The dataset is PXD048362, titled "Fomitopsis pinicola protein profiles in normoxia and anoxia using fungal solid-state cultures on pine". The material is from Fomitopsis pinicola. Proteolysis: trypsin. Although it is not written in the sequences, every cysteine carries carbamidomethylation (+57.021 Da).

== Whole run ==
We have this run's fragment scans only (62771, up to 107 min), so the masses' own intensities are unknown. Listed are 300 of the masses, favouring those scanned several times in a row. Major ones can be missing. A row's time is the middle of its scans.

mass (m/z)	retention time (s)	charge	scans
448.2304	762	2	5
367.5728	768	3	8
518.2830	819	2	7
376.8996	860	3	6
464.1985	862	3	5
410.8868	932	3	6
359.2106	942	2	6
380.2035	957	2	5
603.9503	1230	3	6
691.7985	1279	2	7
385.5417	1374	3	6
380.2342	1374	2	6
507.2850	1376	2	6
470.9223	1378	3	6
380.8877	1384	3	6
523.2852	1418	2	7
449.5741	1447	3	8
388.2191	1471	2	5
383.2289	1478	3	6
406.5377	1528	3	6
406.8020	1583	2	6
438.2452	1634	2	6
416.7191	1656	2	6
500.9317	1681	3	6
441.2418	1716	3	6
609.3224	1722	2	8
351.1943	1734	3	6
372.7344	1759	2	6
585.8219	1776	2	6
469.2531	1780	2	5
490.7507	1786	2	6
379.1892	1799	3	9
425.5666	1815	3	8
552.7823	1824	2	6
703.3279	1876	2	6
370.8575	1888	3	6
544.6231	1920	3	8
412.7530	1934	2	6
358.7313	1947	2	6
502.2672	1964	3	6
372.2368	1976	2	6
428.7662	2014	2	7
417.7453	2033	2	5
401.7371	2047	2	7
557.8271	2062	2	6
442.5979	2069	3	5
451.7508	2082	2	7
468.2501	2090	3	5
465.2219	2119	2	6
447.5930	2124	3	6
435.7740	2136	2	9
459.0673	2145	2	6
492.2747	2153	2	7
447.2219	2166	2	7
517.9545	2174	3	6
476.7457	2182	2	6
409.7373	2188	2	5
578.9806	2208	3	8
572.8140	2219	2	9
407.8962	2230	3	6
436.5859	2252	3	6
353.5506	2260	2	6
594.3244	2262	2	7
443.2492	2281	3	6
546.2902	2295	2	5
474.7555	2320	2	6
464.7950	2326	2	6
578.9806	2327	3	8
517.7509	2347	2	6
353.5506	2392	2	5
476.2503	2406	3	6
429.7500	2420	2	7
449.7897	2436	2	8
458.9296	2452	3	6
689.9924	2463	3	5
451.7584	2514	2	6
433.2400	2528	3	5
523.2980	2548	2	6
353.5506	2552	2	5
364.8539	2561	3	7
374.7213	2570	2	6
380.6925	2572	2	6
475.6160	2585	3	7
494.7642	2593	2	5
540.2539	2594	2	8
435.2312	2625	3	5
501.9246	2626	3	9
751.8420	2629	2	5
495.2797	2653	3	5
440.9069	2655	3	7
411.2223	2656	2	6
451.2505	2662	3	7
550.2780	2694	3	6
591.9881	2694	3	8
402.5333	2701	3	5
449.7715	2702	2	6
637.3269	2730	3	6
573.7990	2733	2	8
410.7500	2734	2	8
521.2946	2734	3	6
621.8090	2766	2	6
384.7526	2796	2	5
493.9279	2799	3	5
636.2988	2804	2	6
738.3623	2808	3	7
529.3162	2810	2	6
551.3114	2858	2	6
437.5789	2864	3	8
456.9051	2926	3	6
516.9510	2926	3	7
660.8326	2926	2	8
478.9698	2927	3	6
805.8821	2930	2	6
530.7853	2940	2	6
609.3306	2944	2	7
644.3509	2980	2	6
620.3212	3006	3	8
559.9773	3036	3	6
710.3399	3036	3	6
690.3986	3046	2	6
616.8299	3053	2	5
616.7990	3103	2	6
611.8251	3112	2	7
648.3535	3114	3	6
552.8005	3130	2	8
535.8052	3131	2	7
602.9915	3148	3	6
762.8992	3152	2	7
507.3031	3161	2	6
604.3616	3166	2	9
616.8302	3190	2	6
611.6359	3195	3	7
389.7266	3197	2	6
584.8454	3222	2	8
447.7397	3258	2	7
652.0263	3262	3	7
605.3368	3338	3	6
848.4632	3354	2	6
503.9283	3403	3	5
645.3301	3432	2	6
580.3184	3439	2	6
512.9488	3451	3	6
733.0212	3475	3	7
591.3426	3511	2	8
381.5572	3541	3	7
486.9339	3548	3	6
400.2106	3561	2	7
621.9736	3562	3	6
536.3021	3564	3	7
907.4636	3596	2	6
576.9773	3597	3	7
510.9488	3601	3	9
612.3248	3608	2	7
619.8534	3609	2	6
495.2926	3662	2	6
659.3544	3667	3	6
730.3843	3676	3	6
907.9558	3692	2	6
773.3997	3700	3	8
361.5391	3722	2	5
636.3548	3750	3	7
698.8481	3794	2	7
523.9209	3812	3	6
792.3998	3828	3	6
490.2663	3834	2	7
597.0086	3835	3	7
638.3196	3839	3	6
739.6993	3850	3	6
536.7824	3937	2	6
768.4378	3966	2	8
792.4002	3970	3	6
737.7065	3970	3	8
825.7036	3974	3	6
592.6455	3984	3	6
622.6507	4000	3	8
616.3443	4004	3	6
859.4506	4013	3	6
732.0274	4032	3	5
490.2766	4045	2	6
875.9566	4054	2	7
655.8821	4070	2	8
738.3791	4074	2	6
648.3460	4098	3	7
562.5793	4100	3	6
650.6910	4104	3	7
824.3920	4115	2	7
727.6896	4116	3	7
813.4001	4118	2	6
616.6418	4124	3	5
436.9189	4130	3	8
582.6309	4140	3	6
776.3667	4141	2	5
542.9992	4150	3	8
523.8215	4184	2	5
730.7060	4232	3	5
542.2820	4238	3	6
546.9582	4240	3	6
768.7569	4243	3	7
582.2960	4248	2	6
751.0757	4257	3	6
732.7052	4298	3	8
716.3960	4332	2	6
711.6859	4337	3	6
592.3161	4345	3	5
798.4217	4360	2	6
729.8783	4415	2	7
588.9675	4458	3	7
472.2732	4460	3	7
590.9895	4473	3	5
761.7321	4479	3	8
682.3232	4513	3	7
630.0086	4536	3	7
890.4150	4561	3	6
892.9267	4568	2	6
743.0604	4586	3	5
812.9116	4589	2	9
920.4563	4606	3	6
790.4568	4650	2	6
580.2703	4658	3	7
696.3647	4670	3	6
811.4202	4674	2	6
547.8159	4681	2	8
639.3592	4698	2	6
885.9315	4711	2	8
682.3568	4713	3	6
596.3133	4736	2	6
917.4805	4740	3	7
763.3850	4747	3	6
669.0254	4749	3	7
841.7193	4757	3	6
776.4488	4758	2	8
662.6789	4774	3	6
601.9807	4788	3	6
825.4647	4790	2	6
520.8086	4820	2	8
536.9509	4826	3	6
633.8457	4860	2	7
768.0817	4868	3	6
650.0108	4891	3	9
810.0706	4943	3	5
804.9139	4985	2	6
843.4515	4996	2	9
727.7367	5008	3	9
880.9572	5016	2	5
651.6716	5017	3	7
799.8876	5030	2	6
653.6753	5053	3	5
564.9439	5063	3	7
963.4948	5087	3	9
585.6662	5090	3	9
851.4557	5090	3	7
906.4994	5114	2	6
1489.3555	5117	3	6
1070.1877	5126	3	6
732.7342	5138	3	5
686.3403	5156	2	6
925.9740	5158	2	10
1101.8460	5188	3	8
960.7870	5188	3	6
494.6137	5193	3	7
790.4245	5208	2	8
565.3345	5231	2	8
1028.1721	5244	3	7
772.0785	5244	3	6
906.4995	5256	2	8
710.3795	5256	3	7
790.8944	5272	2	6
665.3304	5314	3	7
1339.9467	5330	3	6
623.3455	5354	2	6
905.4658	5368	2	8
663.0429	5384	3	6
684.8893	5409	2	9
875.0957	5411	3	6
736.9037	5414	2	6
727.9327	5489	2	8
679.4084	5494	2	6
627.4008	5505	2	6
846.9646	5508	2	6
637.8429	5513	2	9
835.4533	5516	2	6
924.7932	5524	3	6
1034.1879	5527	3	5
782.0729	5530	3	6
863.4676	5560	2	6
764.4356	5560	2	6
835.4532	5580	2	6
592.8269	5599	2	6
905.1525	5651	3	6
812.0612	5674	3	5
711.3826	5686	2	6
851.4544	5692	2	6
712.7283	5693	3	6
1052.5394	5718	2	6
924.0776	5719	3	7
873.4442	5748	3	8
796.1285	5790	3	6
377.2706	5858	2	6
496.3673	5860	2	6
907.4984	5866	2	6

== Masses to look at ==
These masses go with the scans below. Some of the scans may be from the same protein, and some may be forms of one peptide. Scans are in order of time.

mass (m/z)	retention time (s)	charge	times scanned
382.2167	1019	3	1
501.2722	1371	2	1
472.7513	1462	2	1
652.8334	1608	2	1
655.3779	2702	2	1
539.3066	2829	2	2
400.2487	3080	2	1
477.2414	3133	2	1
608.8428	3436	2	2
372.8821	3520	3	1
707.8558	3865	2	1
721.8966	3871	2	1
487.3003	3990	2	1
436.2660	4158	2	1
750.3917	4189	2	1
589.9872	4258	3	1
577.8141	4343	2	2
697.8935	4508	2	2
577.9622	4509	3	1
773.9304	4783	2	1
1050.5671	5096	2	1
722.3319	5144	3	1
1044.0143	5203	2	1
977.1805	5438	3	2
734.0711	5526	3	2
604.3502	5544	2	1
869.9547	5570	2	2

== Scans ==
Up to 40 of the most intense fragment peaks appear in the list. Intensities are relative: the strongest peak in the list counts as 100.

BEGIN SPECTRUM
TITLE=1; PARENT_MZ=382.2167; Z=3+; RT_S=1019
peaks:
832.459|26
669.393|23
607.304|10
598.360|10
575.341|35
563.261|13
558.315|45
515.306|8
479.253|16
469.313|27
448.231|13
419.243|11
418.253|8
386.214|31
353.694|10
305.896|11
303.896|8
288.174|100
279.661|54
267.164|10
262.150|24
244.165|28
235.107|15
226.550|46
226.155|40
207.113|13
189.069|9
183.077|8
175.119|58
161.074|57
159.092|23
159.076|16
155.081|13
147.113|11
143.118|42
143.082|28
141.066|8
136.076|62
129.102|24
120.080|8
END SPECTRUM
Potential peptides:
1. AAGIYAEPKPK 0.99
From: Uncharacterized protein (FOMPIDRAFT_42267, S8F9T3, Fomitopsis schrenkii)
Matched peaks:
Y immonium: 136.076
y2-H2O: 226.155
y2: 244.165
b2: 143.082
y4: 469.313
y7: 832.459
y1-H2O: 129.102
y6: 669.393
y1: 147.113
y5: 598.360

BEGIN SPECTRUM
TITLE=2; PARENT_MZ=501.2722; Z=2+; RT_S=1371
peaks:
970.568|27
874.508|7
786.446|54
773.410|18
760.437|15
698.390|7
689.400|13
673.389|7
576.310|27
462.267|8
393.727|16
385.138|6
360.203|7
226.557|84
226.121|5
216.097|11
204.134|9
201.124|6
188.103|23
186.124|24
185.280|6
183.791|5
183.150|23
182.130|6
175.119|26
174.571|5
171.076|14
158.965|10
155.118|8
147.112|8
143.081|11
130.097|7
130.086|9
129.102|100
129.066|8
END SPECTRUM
Potential peptides:
1. NTPLNVTSR 0.99
From: PH domain-containing protein (FOMPIDRAFT_1063443, S8DLV3, Fomitopsis schrenkii)
Matched peaks:
y7: 786.446
y5: 576.310
y1: 175.119
a2: 188.103
y7^2+: 393.727
y6: 689.400
b2: 216.097
y4: 462.267

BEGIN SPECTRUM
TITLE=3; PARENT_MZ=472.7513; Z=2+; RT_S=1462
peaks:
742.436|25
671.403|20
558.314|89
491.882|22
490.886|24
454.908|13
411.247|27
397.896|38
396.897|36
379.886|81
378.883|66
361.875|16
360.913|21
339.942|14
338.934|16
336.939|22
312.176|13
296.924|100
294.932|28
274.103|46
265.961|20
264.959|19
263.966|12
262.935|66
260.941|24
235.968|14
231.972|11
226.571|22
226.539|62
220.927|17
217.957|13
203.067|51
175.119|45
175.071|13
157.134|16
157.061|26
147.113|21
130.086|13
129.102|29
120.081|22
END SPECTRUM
Potential peptides:
1. SDALFVHR 0.99
From: Putative NADH-ubiquinone oxidoreductase 24 kDa subunit mitochondrial (DAEQUDRAFT_674610, A0A165N9L6, Daedalea quercina)
Matched peaks:
y4: 558.314
b2: 203.067
b3: 274.103
y1: 175.119
y3: 411.247
y6: 742.436
F immonium: 120.081
y5: 671.403
y2: 312.176
a2: 175.071

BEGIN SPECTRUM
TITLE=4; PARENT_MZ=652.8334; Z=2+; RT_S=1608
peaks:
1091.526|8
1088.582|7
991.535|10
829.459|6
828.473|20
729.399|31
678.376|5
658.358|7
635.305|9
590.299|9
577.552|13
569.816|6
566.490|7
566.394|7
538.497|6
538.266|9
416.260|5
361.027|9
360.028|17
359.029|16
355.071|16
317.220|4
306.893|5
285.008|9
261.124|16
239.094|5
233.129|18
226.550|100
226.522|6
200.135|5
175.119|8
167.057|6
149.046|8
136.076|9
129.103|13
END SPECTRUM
Potential peptides:
1. TDPYVANQAVAR 0.99
From: PH domain-containing protein (FOMPIDRAFT_1063443, S8DLV3, Fomitopsis schrenkii)
Matched peaks:
y7: 729.399
y8: 828.473
y9: 991.535
Y immonium: 136.076
y1: 175.119
y6: 658.358
y10: 1088.582
y4: 416.260

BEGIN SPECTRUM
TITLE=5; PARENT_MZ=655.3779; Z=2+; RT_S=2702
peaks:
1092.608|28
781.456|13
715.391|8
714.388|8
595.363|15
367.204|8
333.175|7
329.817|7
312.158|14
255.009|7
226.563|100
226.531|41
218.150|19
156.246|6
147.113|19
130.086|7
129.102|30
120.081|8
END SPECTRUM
Potential peptides:
1. RLPLDVSPVDAK 0.90
From: Uncharacterized protein (FOMPIDRAFT_100664, S8F3K6, Fomitopsis schrenkii)
Matched peaks:
y1-H2O: 129.102
b10: 1092.608
y1: 147.113
y2: 218.150
b5: 595.363
int PVD: 312.158
b7: 781.456
y7: 715.391
y1-NH3: 130.086
y3: 333.175

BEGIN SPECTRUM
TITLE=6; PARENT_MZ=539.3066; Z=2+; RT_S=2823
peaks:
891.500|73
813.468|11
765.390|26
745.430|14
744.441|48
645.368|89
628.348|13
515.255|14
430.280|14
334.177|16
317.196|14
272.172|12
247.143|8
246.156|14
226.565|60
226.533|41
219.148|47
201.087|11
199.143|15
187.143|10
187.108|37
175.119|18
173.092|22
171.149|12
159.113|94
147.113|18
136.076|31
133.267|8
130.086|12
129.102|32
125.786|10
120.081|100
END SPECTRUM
Potential peptides:
1. SVFVSQLAAR 0.99
From: Splicing factor, CC1-like protein (DAEQUDRAFT_663332, A0A165T2U7, Daedalea quercina)
Matched peaks:
F immonium: 120.081
a2: 159.113
y6: 645.368
y8: 891.500
y7: 744.441
int VF-CO: 219.148
b2: 187.108
y1: 175.119
b3: 334.177
y2: 246.156
y4: 430.280
y3: 317.196
y6-NH3: 628.348
int VF: 247.143

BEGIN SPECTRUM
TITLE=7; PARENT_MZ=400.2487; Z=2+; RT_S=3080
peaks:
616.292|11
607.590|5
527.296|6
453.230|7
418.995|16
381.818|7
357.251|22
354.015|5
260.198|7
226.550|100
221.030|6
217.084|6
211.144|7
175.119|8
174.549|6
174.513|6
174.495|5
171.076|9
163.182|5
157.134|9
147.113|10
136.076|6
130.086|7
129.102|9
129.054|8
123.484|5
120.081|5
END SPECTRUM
Potential peptides: unknown

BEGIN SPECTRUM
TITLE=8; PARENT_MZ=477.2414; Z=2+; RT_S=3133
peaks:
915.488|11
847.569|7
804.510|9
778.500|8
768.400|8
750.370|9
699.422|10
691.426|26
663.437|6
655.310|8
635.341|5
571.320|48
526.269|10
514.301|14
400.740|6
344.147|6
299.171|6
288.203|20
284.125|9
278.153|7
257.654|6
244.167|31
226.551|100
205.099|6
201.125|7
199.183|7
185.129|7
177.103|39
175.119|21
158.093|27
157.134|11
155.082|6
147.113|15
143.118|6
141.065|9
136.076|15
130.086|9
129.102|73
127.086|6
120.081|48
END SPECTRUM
Potential peptides:
1. NALETFMK 0.99
From: Inositol-3-phosphate synthase (FOMPIDRAFT_1022843, S8FW50, Fomitopsis schrenkii)
Matched peaks:
y1-H2O: 129.102
F immonium: 120.081
a2: 158.093
y1: 147.113
y4: 526.269
y1-NH3: 130.086
y5: 655.310
y6: 768.400
y2: 278.153
b3: 299.171

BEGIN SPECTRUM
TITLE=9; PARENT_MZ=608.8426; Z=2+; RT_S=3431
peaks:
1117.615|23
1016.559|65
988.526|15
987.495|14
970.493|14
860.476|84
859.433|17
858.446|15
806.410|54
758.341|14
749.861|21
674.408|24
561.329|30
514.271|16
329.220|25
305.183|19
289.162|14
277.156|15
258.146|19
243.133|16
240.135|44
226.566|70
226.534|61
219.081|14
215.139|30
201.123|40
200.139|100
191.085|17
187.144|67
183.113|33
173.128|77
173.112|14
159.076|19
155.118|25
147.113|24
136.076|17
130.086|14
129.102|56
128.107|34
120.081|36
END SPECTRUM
Potential peptides:
1. VTGVDAIELATK 0.99
From: Uncharacterized protein (FOMPIDRAFT_100664, S8F3K6, Fomitopsis schrenkii)
Matched peaks:
y8: 860.476
a2: 173.128
y10: 1016.559
y1-H2O: 129.102
b3-H2O: 240.135
b2: 201.123
b2-H2O: 183.113
y5: 561.329
y6: 674.408
y1: 147.113
y11: 1117.615
b3: 258.146
y1-NH3: 130.086

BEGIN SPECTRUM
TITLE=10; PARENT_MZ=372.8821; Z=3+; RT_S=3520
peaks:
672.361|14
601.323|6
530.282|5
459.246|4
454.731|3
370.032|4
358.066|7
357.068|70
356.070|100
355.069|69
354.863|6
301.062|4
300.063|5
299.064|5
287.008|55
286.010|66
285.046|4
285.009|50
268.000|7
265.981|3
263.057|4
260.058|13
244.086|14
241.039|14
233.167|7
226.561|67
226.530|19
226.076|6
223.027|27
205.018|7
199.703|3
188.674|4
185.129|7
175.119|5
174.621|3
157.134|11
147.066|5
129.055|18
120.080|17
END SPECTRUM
Potential peptides:
1. IFAIAAAFHR 0.90
From: Uncharacterized protein (FOMPIDRAFT_100664, S8F3K6, Fomitopsis schrenkii)
Matched peaks:
F immonium: 120.080
y6: 672.361
a2: 233.167
y5: 601.323
y1: 175.119
y4: 530.282
y3: 459.246

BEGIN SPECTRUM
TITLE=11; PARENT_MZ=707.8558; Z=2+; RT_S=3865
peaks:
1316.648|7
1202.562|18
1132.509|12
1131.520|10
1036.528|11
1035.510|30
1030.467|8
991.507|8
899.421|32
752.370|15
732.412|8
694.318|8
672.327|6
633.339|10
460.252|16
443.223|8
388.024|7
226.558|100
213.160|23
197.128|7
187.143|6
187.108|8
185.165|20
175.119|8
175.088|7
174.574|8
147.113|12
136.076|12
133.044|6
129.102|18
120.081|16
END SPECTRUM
Potential peptides:
1. VLATMFYEPSTR 0.99
From: Uncharacterized protein (FOMPIDRAFT_100664, S8F3K6, Fomitopsis schrenkii)
Matched peaks:
y7: 899.421
b2: 213.160
a2: 185.165
y10: 1202.562
y4: 460.252
F immonium: 120.081
y6: 752.370
Y immonium: 136.076
y9: 1131.520
y4-NH3: 443.223
y1: 175.119
y8: 1030.467

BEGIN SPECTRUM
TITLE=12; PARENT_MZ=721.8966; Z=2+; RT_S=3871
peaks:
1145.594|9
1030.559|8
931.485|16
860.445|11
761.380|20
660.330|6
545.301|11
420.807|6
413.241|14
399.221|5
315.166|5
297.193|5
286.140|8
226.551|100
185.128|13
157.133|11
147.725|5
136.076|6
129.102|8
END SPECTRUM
Potential peptides:
1. ALLDVAVTDGNNLK 0.85
2. ALLDVAVSEGNNLK 0.10
The fragments do not clearly separate these candidates.
From: SEC7 domain-containing protein (FOMPIDRAFT_149899, S8FQX6, Fomitopsis schrenkii)
Matched peaks (top candidate):
y7: 761.380
y9: 931.485
b4: 413.241
b2: 185.128
a2: 157.133
y8: 860.445
y5: 545.301
y11: 1145.594
y1-H2O: 129.102
y10: 1030.559
int DVA: 286.140
y6: 660.330

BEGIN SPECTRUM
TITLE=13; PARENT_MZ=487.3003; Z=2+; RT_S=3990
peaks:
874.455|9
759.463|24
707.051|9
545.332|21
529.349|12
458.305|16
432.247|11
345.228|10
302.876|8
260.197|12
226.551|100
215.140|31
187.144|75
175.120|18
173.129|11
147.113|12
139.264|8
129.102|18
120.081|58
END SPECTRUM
Potential peptides:
1. TITLLGDLK 0.99
From: Uncharacterized protein (FOMPIDRAFT_100664, S8F3K6, Fomitopsis schrenkii)
Matched peaks:
a2: 187.144
b2: 215.140
y7: 759.463
y5: 545.332
y1-H2O: 129.102
y2: 260.197
y1: 147.113
y4: 432.247

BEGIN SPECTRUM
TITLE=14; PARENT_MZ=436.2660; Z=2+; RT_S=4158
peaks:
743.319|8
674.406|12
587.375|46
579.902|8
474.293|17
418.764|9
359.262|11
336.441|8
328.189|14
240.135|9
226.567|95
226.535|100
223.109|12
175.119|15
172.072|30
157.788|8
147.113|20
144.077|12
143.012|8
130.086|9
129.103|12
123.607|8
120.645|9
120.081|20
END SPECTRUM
Potential peptides:
1. NGILDVLK 0.99
From: Uncharacterized protein (FOMPIDRAFT_100664, S8F3K6, Fomitopsis schrenkii)
Matched peaks:
y5: 587.375
b2: 172.072
y1: 147.113
y4: 474.293
int LDV: 328.189
a2: 144.077
y1-H2O: 129.103
y3: 359.262
y1-NH3: 130.086

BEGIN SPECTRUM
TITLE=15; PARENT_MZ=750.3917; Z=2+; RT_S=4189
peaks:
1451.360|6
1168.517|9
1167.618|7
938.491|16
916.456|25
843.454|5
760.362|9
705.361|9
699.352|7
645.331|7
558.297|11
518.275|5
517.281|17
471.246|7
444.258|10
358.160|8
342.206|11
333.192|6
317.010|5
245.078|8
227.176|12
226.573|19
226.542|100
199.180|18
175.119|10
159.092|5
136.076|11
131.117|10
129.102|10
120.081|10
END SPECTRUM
Potential peptides:
1. LLDEIGVDQPSWK 0.99
From: Uncharacterized protein (FOMPIDRAFT_100664, S8F3K6, Fomitopsis schrenkii)
Matched peaks:
y8: 916.456
a2: 199.180
y4: 517.281
b2: 227.176
b3: 342.206
y1-H2O: 129.102
y6: 760.362
int LDE: 358.160
b4: 471.246
y5: 645.331
y2: 333.192
W immonium: 159.092

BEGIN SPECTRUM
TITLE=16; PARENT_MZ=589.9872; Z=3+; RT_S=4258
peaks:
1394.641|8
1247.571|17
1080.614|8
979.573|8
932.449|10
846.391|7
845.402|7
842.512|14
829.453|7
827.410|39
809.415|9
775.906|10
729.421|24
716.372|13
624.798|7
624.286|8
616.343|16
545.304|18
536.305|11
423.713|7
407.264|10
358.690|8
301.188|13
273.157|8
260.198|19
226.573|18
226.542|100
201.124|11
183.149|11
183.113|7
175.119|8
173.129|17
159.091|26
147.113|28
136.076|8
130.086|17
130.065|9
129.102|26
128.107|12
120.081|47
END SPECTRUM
Potential peptides:
1. VTQDMLTHLLAPSVSR 0.99
From: Uncharacterized protein (FOMPIDRAFT_42267, S8F9T3, Fomitopsis schrenkii)
Matched peaks:
y7: 729.421
y5: 545.304
a2: 173.129
y6: 616.343
y8: 842.512
a3: 301.188
b2: 201.124
y14-NH3^2+: 775.906
y1: 175.119
y5^2+: 273.157
y10: 1080.614
y9: 979.573
b2-H2O: 183.113
Probably co-isolated: LPLRGYEESWEFIK/3 at m/z 589.64, with y1 147.113, y2 260.198, y3 407.264, y4 536.305, y6 809.415, b7 829.453

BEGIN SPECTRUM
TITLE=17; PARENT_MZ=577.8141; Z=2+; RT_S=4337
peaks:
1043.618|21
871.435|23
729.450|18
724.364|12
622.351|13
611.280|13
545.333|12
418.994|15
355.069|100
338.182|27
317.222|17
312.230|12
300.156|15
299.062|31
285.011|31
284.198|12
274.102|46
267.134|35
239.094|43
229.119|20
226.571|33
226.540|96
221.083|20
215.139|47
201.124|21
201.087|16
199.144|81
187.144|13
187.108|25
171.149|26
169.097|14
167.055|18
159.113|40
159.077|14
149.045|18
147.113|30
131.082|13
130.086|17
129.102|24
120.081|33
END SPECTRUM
Potential peptides:
1. GLIFISADYR 0.90
From: Uncharacterized protein (FOMPIDRAFT_42267, S8F9T3, Fomitopsis schrenkii)
Matched peaks:
F immonium: 120.081
y2: 338.182
y7: 871.435
y5: 611.280
y6: 724.364
b3: 284.198
Probably co-isolated: VSADIAEADKAILDGLK/3 at m/z 576.98, with y1 147.113, b2 187.108, y3 317.222, y5 545.333, y7 729.450, y10 1043.618

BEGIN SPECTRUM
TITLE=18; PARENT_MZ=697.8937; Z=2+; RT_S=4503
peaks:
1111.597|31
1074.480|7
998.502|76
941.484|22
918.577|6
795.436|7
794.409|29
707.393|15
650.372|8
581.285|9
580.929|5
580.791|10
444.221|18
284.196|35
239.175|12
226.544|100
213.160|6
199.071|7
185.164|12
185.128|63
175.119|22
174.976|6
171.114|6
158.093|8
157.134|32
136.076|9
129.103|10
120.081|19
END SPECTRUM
Potential peptides:
1. LAVIGFSGGAYLAR 0.99
From: Uncharacterized protein (FOMPIDRAFT_42267, S8F9T3, Fomitopsis schrenkii)
Matched peaks:
y10: 998.502
b2: 185.128
b3: 284.196
a2: 157.134
y11: 1111.597
y8: 794.409
y9: 941.484
y1: 175.119
F immonium: 120.081
y7: 707.393
int VI-CO: 185.164
Y immonium: 136.076
y6: 650.372
y1-NH3: 158.093
int VI: 213.160
int AV: 171.114

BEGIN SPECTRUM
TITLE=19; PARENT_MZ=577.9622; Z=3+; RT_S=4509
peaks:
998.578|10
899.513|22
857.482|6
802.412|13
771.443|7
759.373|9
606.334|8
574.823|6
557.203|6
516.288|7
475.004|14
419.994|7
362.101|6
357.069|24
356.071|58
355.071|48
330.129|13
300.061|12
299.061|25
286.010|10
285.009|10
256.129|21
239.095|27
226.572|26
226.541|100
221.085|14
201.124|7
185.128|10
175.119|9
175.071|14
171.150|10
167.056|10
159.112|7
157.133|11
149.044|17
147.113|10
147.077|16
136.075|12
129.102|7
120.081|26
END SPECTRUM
Potential peptides:
1. SSVVDDMVGANHLLFK 0.90
From: Inositol-3-phosphate synthase (FOMPIDRAFT_1022843, S8FW50, Fomitopsis schrenkii)
Matched peaks:
F immonium: 120.081
y8: 899.513
b3-H2O: 256.129
a2: 147.077
b2: 175.071
y9: 998.578
y1: 147.113
y1-H2O: 129.102

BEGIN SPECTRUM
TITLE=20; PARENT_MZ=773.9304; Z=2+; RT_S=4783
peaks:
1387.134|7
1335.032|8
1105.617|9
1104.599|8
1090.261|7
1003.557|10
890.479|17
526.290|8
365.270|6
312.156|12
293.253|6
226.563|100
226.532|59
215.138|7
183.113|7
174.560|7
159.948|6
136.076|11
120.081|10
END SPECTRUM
Potential peptides:
1. LSELTISNIGGAMLK 0.60
From: Uncharacterized protein (FOMPIDRAFT_100664, S8F3K6, Fomitopsis schrenkii), if the peptide is right
Matched peaks:
y9: 890.479
b3-H2O: 312.156
y10: 1003.557
y11: 1104.599
b5-H2O: 526.290
b2-H2O: 183.113

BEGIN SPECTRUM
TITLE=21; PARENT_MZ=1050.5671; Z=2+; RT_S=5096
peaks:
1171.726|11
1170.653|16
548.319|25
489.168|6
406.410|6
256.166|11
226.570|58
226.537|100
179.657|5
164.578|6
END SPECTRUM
Potential peptides:
1. GVVLSMGGQTPNNIALPLYR 0.60
From: Uncharacterized protein (FOMPIDRAFT_100664, S8F3K6, Fomitopsis schrenkii), if the peptide is right
Matched peaks:
y4: 548.319
y10: 1170.653
b3: 256.166

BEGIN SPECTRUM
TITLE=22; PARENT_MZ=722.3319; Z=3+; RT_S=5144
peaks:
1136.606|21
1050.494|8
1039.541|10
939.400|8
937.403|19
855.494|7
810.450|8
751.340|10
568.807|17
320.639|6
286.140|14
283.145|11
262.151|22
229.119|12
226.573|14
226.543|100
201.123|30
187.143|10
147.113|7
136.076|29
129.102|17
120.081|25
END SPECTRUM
Potential peptides:
1. DLGYFFEDKLGEGSVMDSR 0.90
From: Splicing factor, CC1-like protein (DAEQUDRAFT_663332, A0A165T2U7, Daedalea quercina)
Matched peaks:
a2: 201.123
Y immonium: 136.076
F immonium: 120.081
y2: 262.151
y9: 937.403
b3: 286.140
b2: 229.119
y7: 751.340
y10: 1050.494

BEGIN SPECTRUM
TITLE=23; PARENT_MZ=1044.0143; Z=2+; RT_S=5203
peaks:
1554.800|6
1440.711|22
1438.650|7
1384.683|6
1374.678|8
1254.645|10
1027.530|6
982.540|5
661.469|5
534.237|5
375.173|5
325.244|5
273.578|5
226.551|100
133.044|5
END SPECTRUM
Potential peptides:
1. SGNQFLGEGGLQDIYYGIR 0.60
From: PH domain-containing protein (FOMPIDRAFT_1063443, S8DLV3, Fomitopsis schrenkii), if the peptide is right
Matched peaks:
y13: 1440.711
y11: 1254.645
y8: 1027.530
b5: 534.237

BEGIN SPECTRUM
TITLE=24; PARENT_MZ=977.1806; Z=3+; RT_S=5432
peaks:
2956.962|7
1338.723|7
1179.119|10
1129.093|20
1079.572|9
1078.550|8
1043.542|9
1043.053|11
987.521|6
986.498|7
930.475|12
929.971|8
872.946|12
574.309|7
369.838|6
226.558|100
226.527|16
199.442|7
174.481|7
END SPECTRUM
Potential peptides:
1. AALGGGFVTALINPTGEDNRITDVASLEK 0.90
From: Uncharacterized protein (FOMPIDRAFT_100664, S8F3K6, Fomitopsis schrenkii)
Matched peaks:
y21^2+: 1129.093
y17^2+ isotope: 930.475
y16^2+: 872.946
y19^2+: 1043.053
y20^2+: 1078.550
y17^2+: 929.971
b7: 574.309
y18^2+: 986.498

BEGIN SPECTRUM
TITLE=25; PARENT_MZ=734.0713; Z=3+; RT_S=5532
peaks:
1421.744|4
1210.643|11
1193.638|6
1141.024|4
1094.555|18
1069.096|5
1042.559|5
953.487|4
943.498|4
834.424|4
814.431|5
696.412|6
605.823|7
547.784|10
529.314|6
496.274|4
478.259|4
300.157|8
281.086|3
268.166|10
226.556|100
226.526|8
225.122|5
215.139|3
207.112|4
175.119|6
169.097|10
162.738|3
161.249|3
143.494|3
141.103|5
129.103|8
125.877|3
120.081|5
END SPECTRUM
Potential peptides:
1. ELGVPAVLDIVPDADHGLITR 0.90
From: Uncharacterized protein (FOMPIDRAFT_42267, S8F9T3, Fomitopsis schrenkii)
Matched peaks:
y10: 1094.555
y10^2+: 547.784
int VPA: 268.166
b3: 300.157
y6: 696.412
y1: 175.119
y11: 1193.638
b2-H2O: 225.122
b5: 496.274
b5-H2O: 478.259
y13: 1421.744
a2: 215.139

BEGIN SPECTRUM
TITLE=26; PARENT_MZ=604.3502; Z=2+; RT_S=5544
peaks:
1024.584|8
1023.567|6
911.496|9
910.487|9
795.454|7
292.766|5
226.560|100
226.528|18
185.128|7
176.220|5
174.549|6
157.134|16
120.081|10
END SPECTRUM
Potential peptides:
1. LALDSLFSTLK 0.90
From: SEC7 domain-containing protein (FOMPIDRAFT_149899, S8FQX6, Fomitopsis schrenkii)
Matched peaks:
a2: 157.134
F immonium: 120.081
y8: 910.487
y8 isotope: 911.496
b2: 185.128
y7: 795.454
y9: 1023.567

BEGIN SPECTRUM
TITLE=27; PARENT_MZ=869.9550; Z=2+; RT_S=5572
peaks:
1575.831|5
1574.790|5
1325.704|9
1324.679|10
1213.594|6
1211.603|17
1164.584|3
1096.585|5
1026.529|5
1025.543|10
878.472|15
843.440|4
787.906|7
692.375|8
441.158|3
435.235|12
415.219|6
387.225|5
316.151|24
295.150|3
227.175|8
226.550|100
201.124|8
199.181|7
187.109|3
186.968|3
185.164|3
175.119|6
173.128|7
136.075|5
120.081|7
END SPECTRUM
Potential peptides:
1. SLDVIDAFSVGTVPYR 0.99
From: Uncharacterized protein (FOMPIDRAFT_100664, S8F3K6, Fomitopsis schrenkii)
Matched peaks:
b3: 316.151
y11: 1211.603
y8: 878.472
y3: 435.235
y9: 1025.543
y12: 1324.679
b2: 201.124
y6: 692.375
a2: 173.128
F immonium: 120.081
y1: 175.119
b4: 415.219
a4: 387.225
y10: 1096.585
Y immonium: 136.075
int SV: 187.109

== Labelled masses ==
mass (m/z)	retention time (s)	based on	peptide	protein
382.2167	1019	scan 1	AAGIYAEPKPK	Uncharacterized protein (S8F9T3)
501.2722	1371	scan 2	NTPLNVTSR	PH domain-containing protein (S8DLV3)
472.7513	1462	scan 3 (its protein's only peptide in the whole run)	SDALFVHR	Putative NADH-ubiquinone oxidoreductase 24 kDa subunit mitochondrial (A0A165N9L6) (rests on one peptide)
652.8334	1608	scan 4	TDPYVANQAVAR	PH domain-containing protein (S8DLV3)
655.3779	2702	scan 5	RLPLDVSPVDAK	Uncharacterized protein (S8F3K6)
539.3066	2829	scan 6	SVFVSQLAAR	Splicing factor, CC1-like protein (A0A165T2U7)
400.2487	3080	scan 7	not assigned	-
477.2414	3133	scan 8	NALETFMK	Inositol-3-phosphate synthase (S8FW50)
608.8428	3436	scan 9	VTGVDAIELATK	Uncharacterized protein (S8F3K6)
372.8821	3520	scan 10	IFAIAAAFHR	Uncharacterized protein (S8F3K6)
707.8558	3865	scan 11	VLATMFYEPSTR	Uncharacterized protein (S8F3K6)
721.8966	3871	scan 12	ALLDVAVTDGNNLK	SEC7 domain-containing protein (S8FQX6)
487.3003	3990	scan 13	TITLLGDLK	Uncharacterized protein (S8F3K6)
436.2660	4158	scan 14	NGILDVLK	Uncharacterized protein (S8F3K6)
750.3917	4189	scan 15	LLDEIGVDQPSWK	Uncharacterized protein (S8F3K6)
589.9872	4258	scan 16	VTQDMLTHLLAPSVSR	Uncharacterized protein (S8F9T3)
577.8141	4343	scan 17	GLIFISADYR	Uncharacterized protein (S8F9T3)
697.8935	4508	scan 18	LAVIGFSGGAYLAR	Uncharacterized protein (S8F9T3)
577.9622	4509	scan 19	SSVVDDMVGANHLLFK	Inositol-3-phosphate synthase (S8FW50)
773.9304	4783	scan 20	LSELTISNIGGAMLK (uncertain)	Uncharacterized protein (S8F3K6), if the peptide is right
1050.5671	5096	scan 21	GVVLSMGGQTPNNIALPLYR (uncertain)	Uncharacterized protein (S8F3K6), if the peptide is right
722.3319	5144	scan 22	DLGYFFEDKLGEGSVMDSR	Splicing factor, CC1-like protein (A0A165T2U7)
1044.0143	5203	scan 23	SGNQFLGEGGLQDIYYGIR (uncertain)	PH domain-containing protein (S8DLV3), if the peptide is right
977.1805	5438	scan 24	AALGGGFVTALINPTGEDNRITDVASLEK	Uncharacterized protein (S8F3K6)
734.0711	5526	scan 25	ELGVPAVLDIVPDADHGLITR	Uncharacterized protein (S8F9T3)
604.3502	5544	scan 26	LALDSLFSTLK	SEC7 domain-containing protein (S8FQX6)
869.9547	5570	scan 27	SLDVIDAFSVGTVPYR	Uncharacterized protein (S8F3K6)

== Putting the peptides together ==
- Scans 1, 16, 17, 18 and 25: 5 peptides of Uncharacterized protein (FOMPIDRAFT_42267, S8F9T3, Fomitopsis schrenkii). These scans cover residues 65-74, 116-140, 173-188 and 291-311 of its 338 residues.
- Scans 2 and 4: 2 peptides of PH domain-containing protein (FOMPIDRAFT_1063443, S8DLV3, Fomitopsis schrenkii). These scans cover residues 184-204 of its 587 residues. Scan 23 may belong here too.
- Scans 5, 9, 10, 11, 13, 14, 15, 24 and 27: 9 peptides of Uncharacterized protein (FOMPIDRAFT_100664, S8F3K6, Fomitopsis schrenkii). These scans cover residues 904-913, 1148-1160, 1323-1334, 1534-1545, 1580-1608, 1756-1771, 1978-1985, 1988-1999 and 2098-2106 of its 2248 residues. Scans 20 and 21 may belong here too.
- Scans 6 and 22: 2 peptides of Splicing factor, CC1-like protein (DAEQUDRAFT_663332, A0A165T2U7, Daedalea quercina). These scans cover residues 22-31 and 36-54 of its 352 residues.
- Scans 8 and 19: 2 peptides of Inositol-3-phosphate synthase (FOMPIDRAFT_1022843, S8FW50, Fomitopsis schrenkii). These scans cover residues 390-405 and 532-539 of its 557 residues.
- Scans 12 and 26: 2 peptides of SEC7 domain-containing protein (FOMPIDRAFT_149899, S8FQX6, Fomitopsis schrenkii). These scans cover residues 1057-1070 and 1404-1414 of its 1799 residues.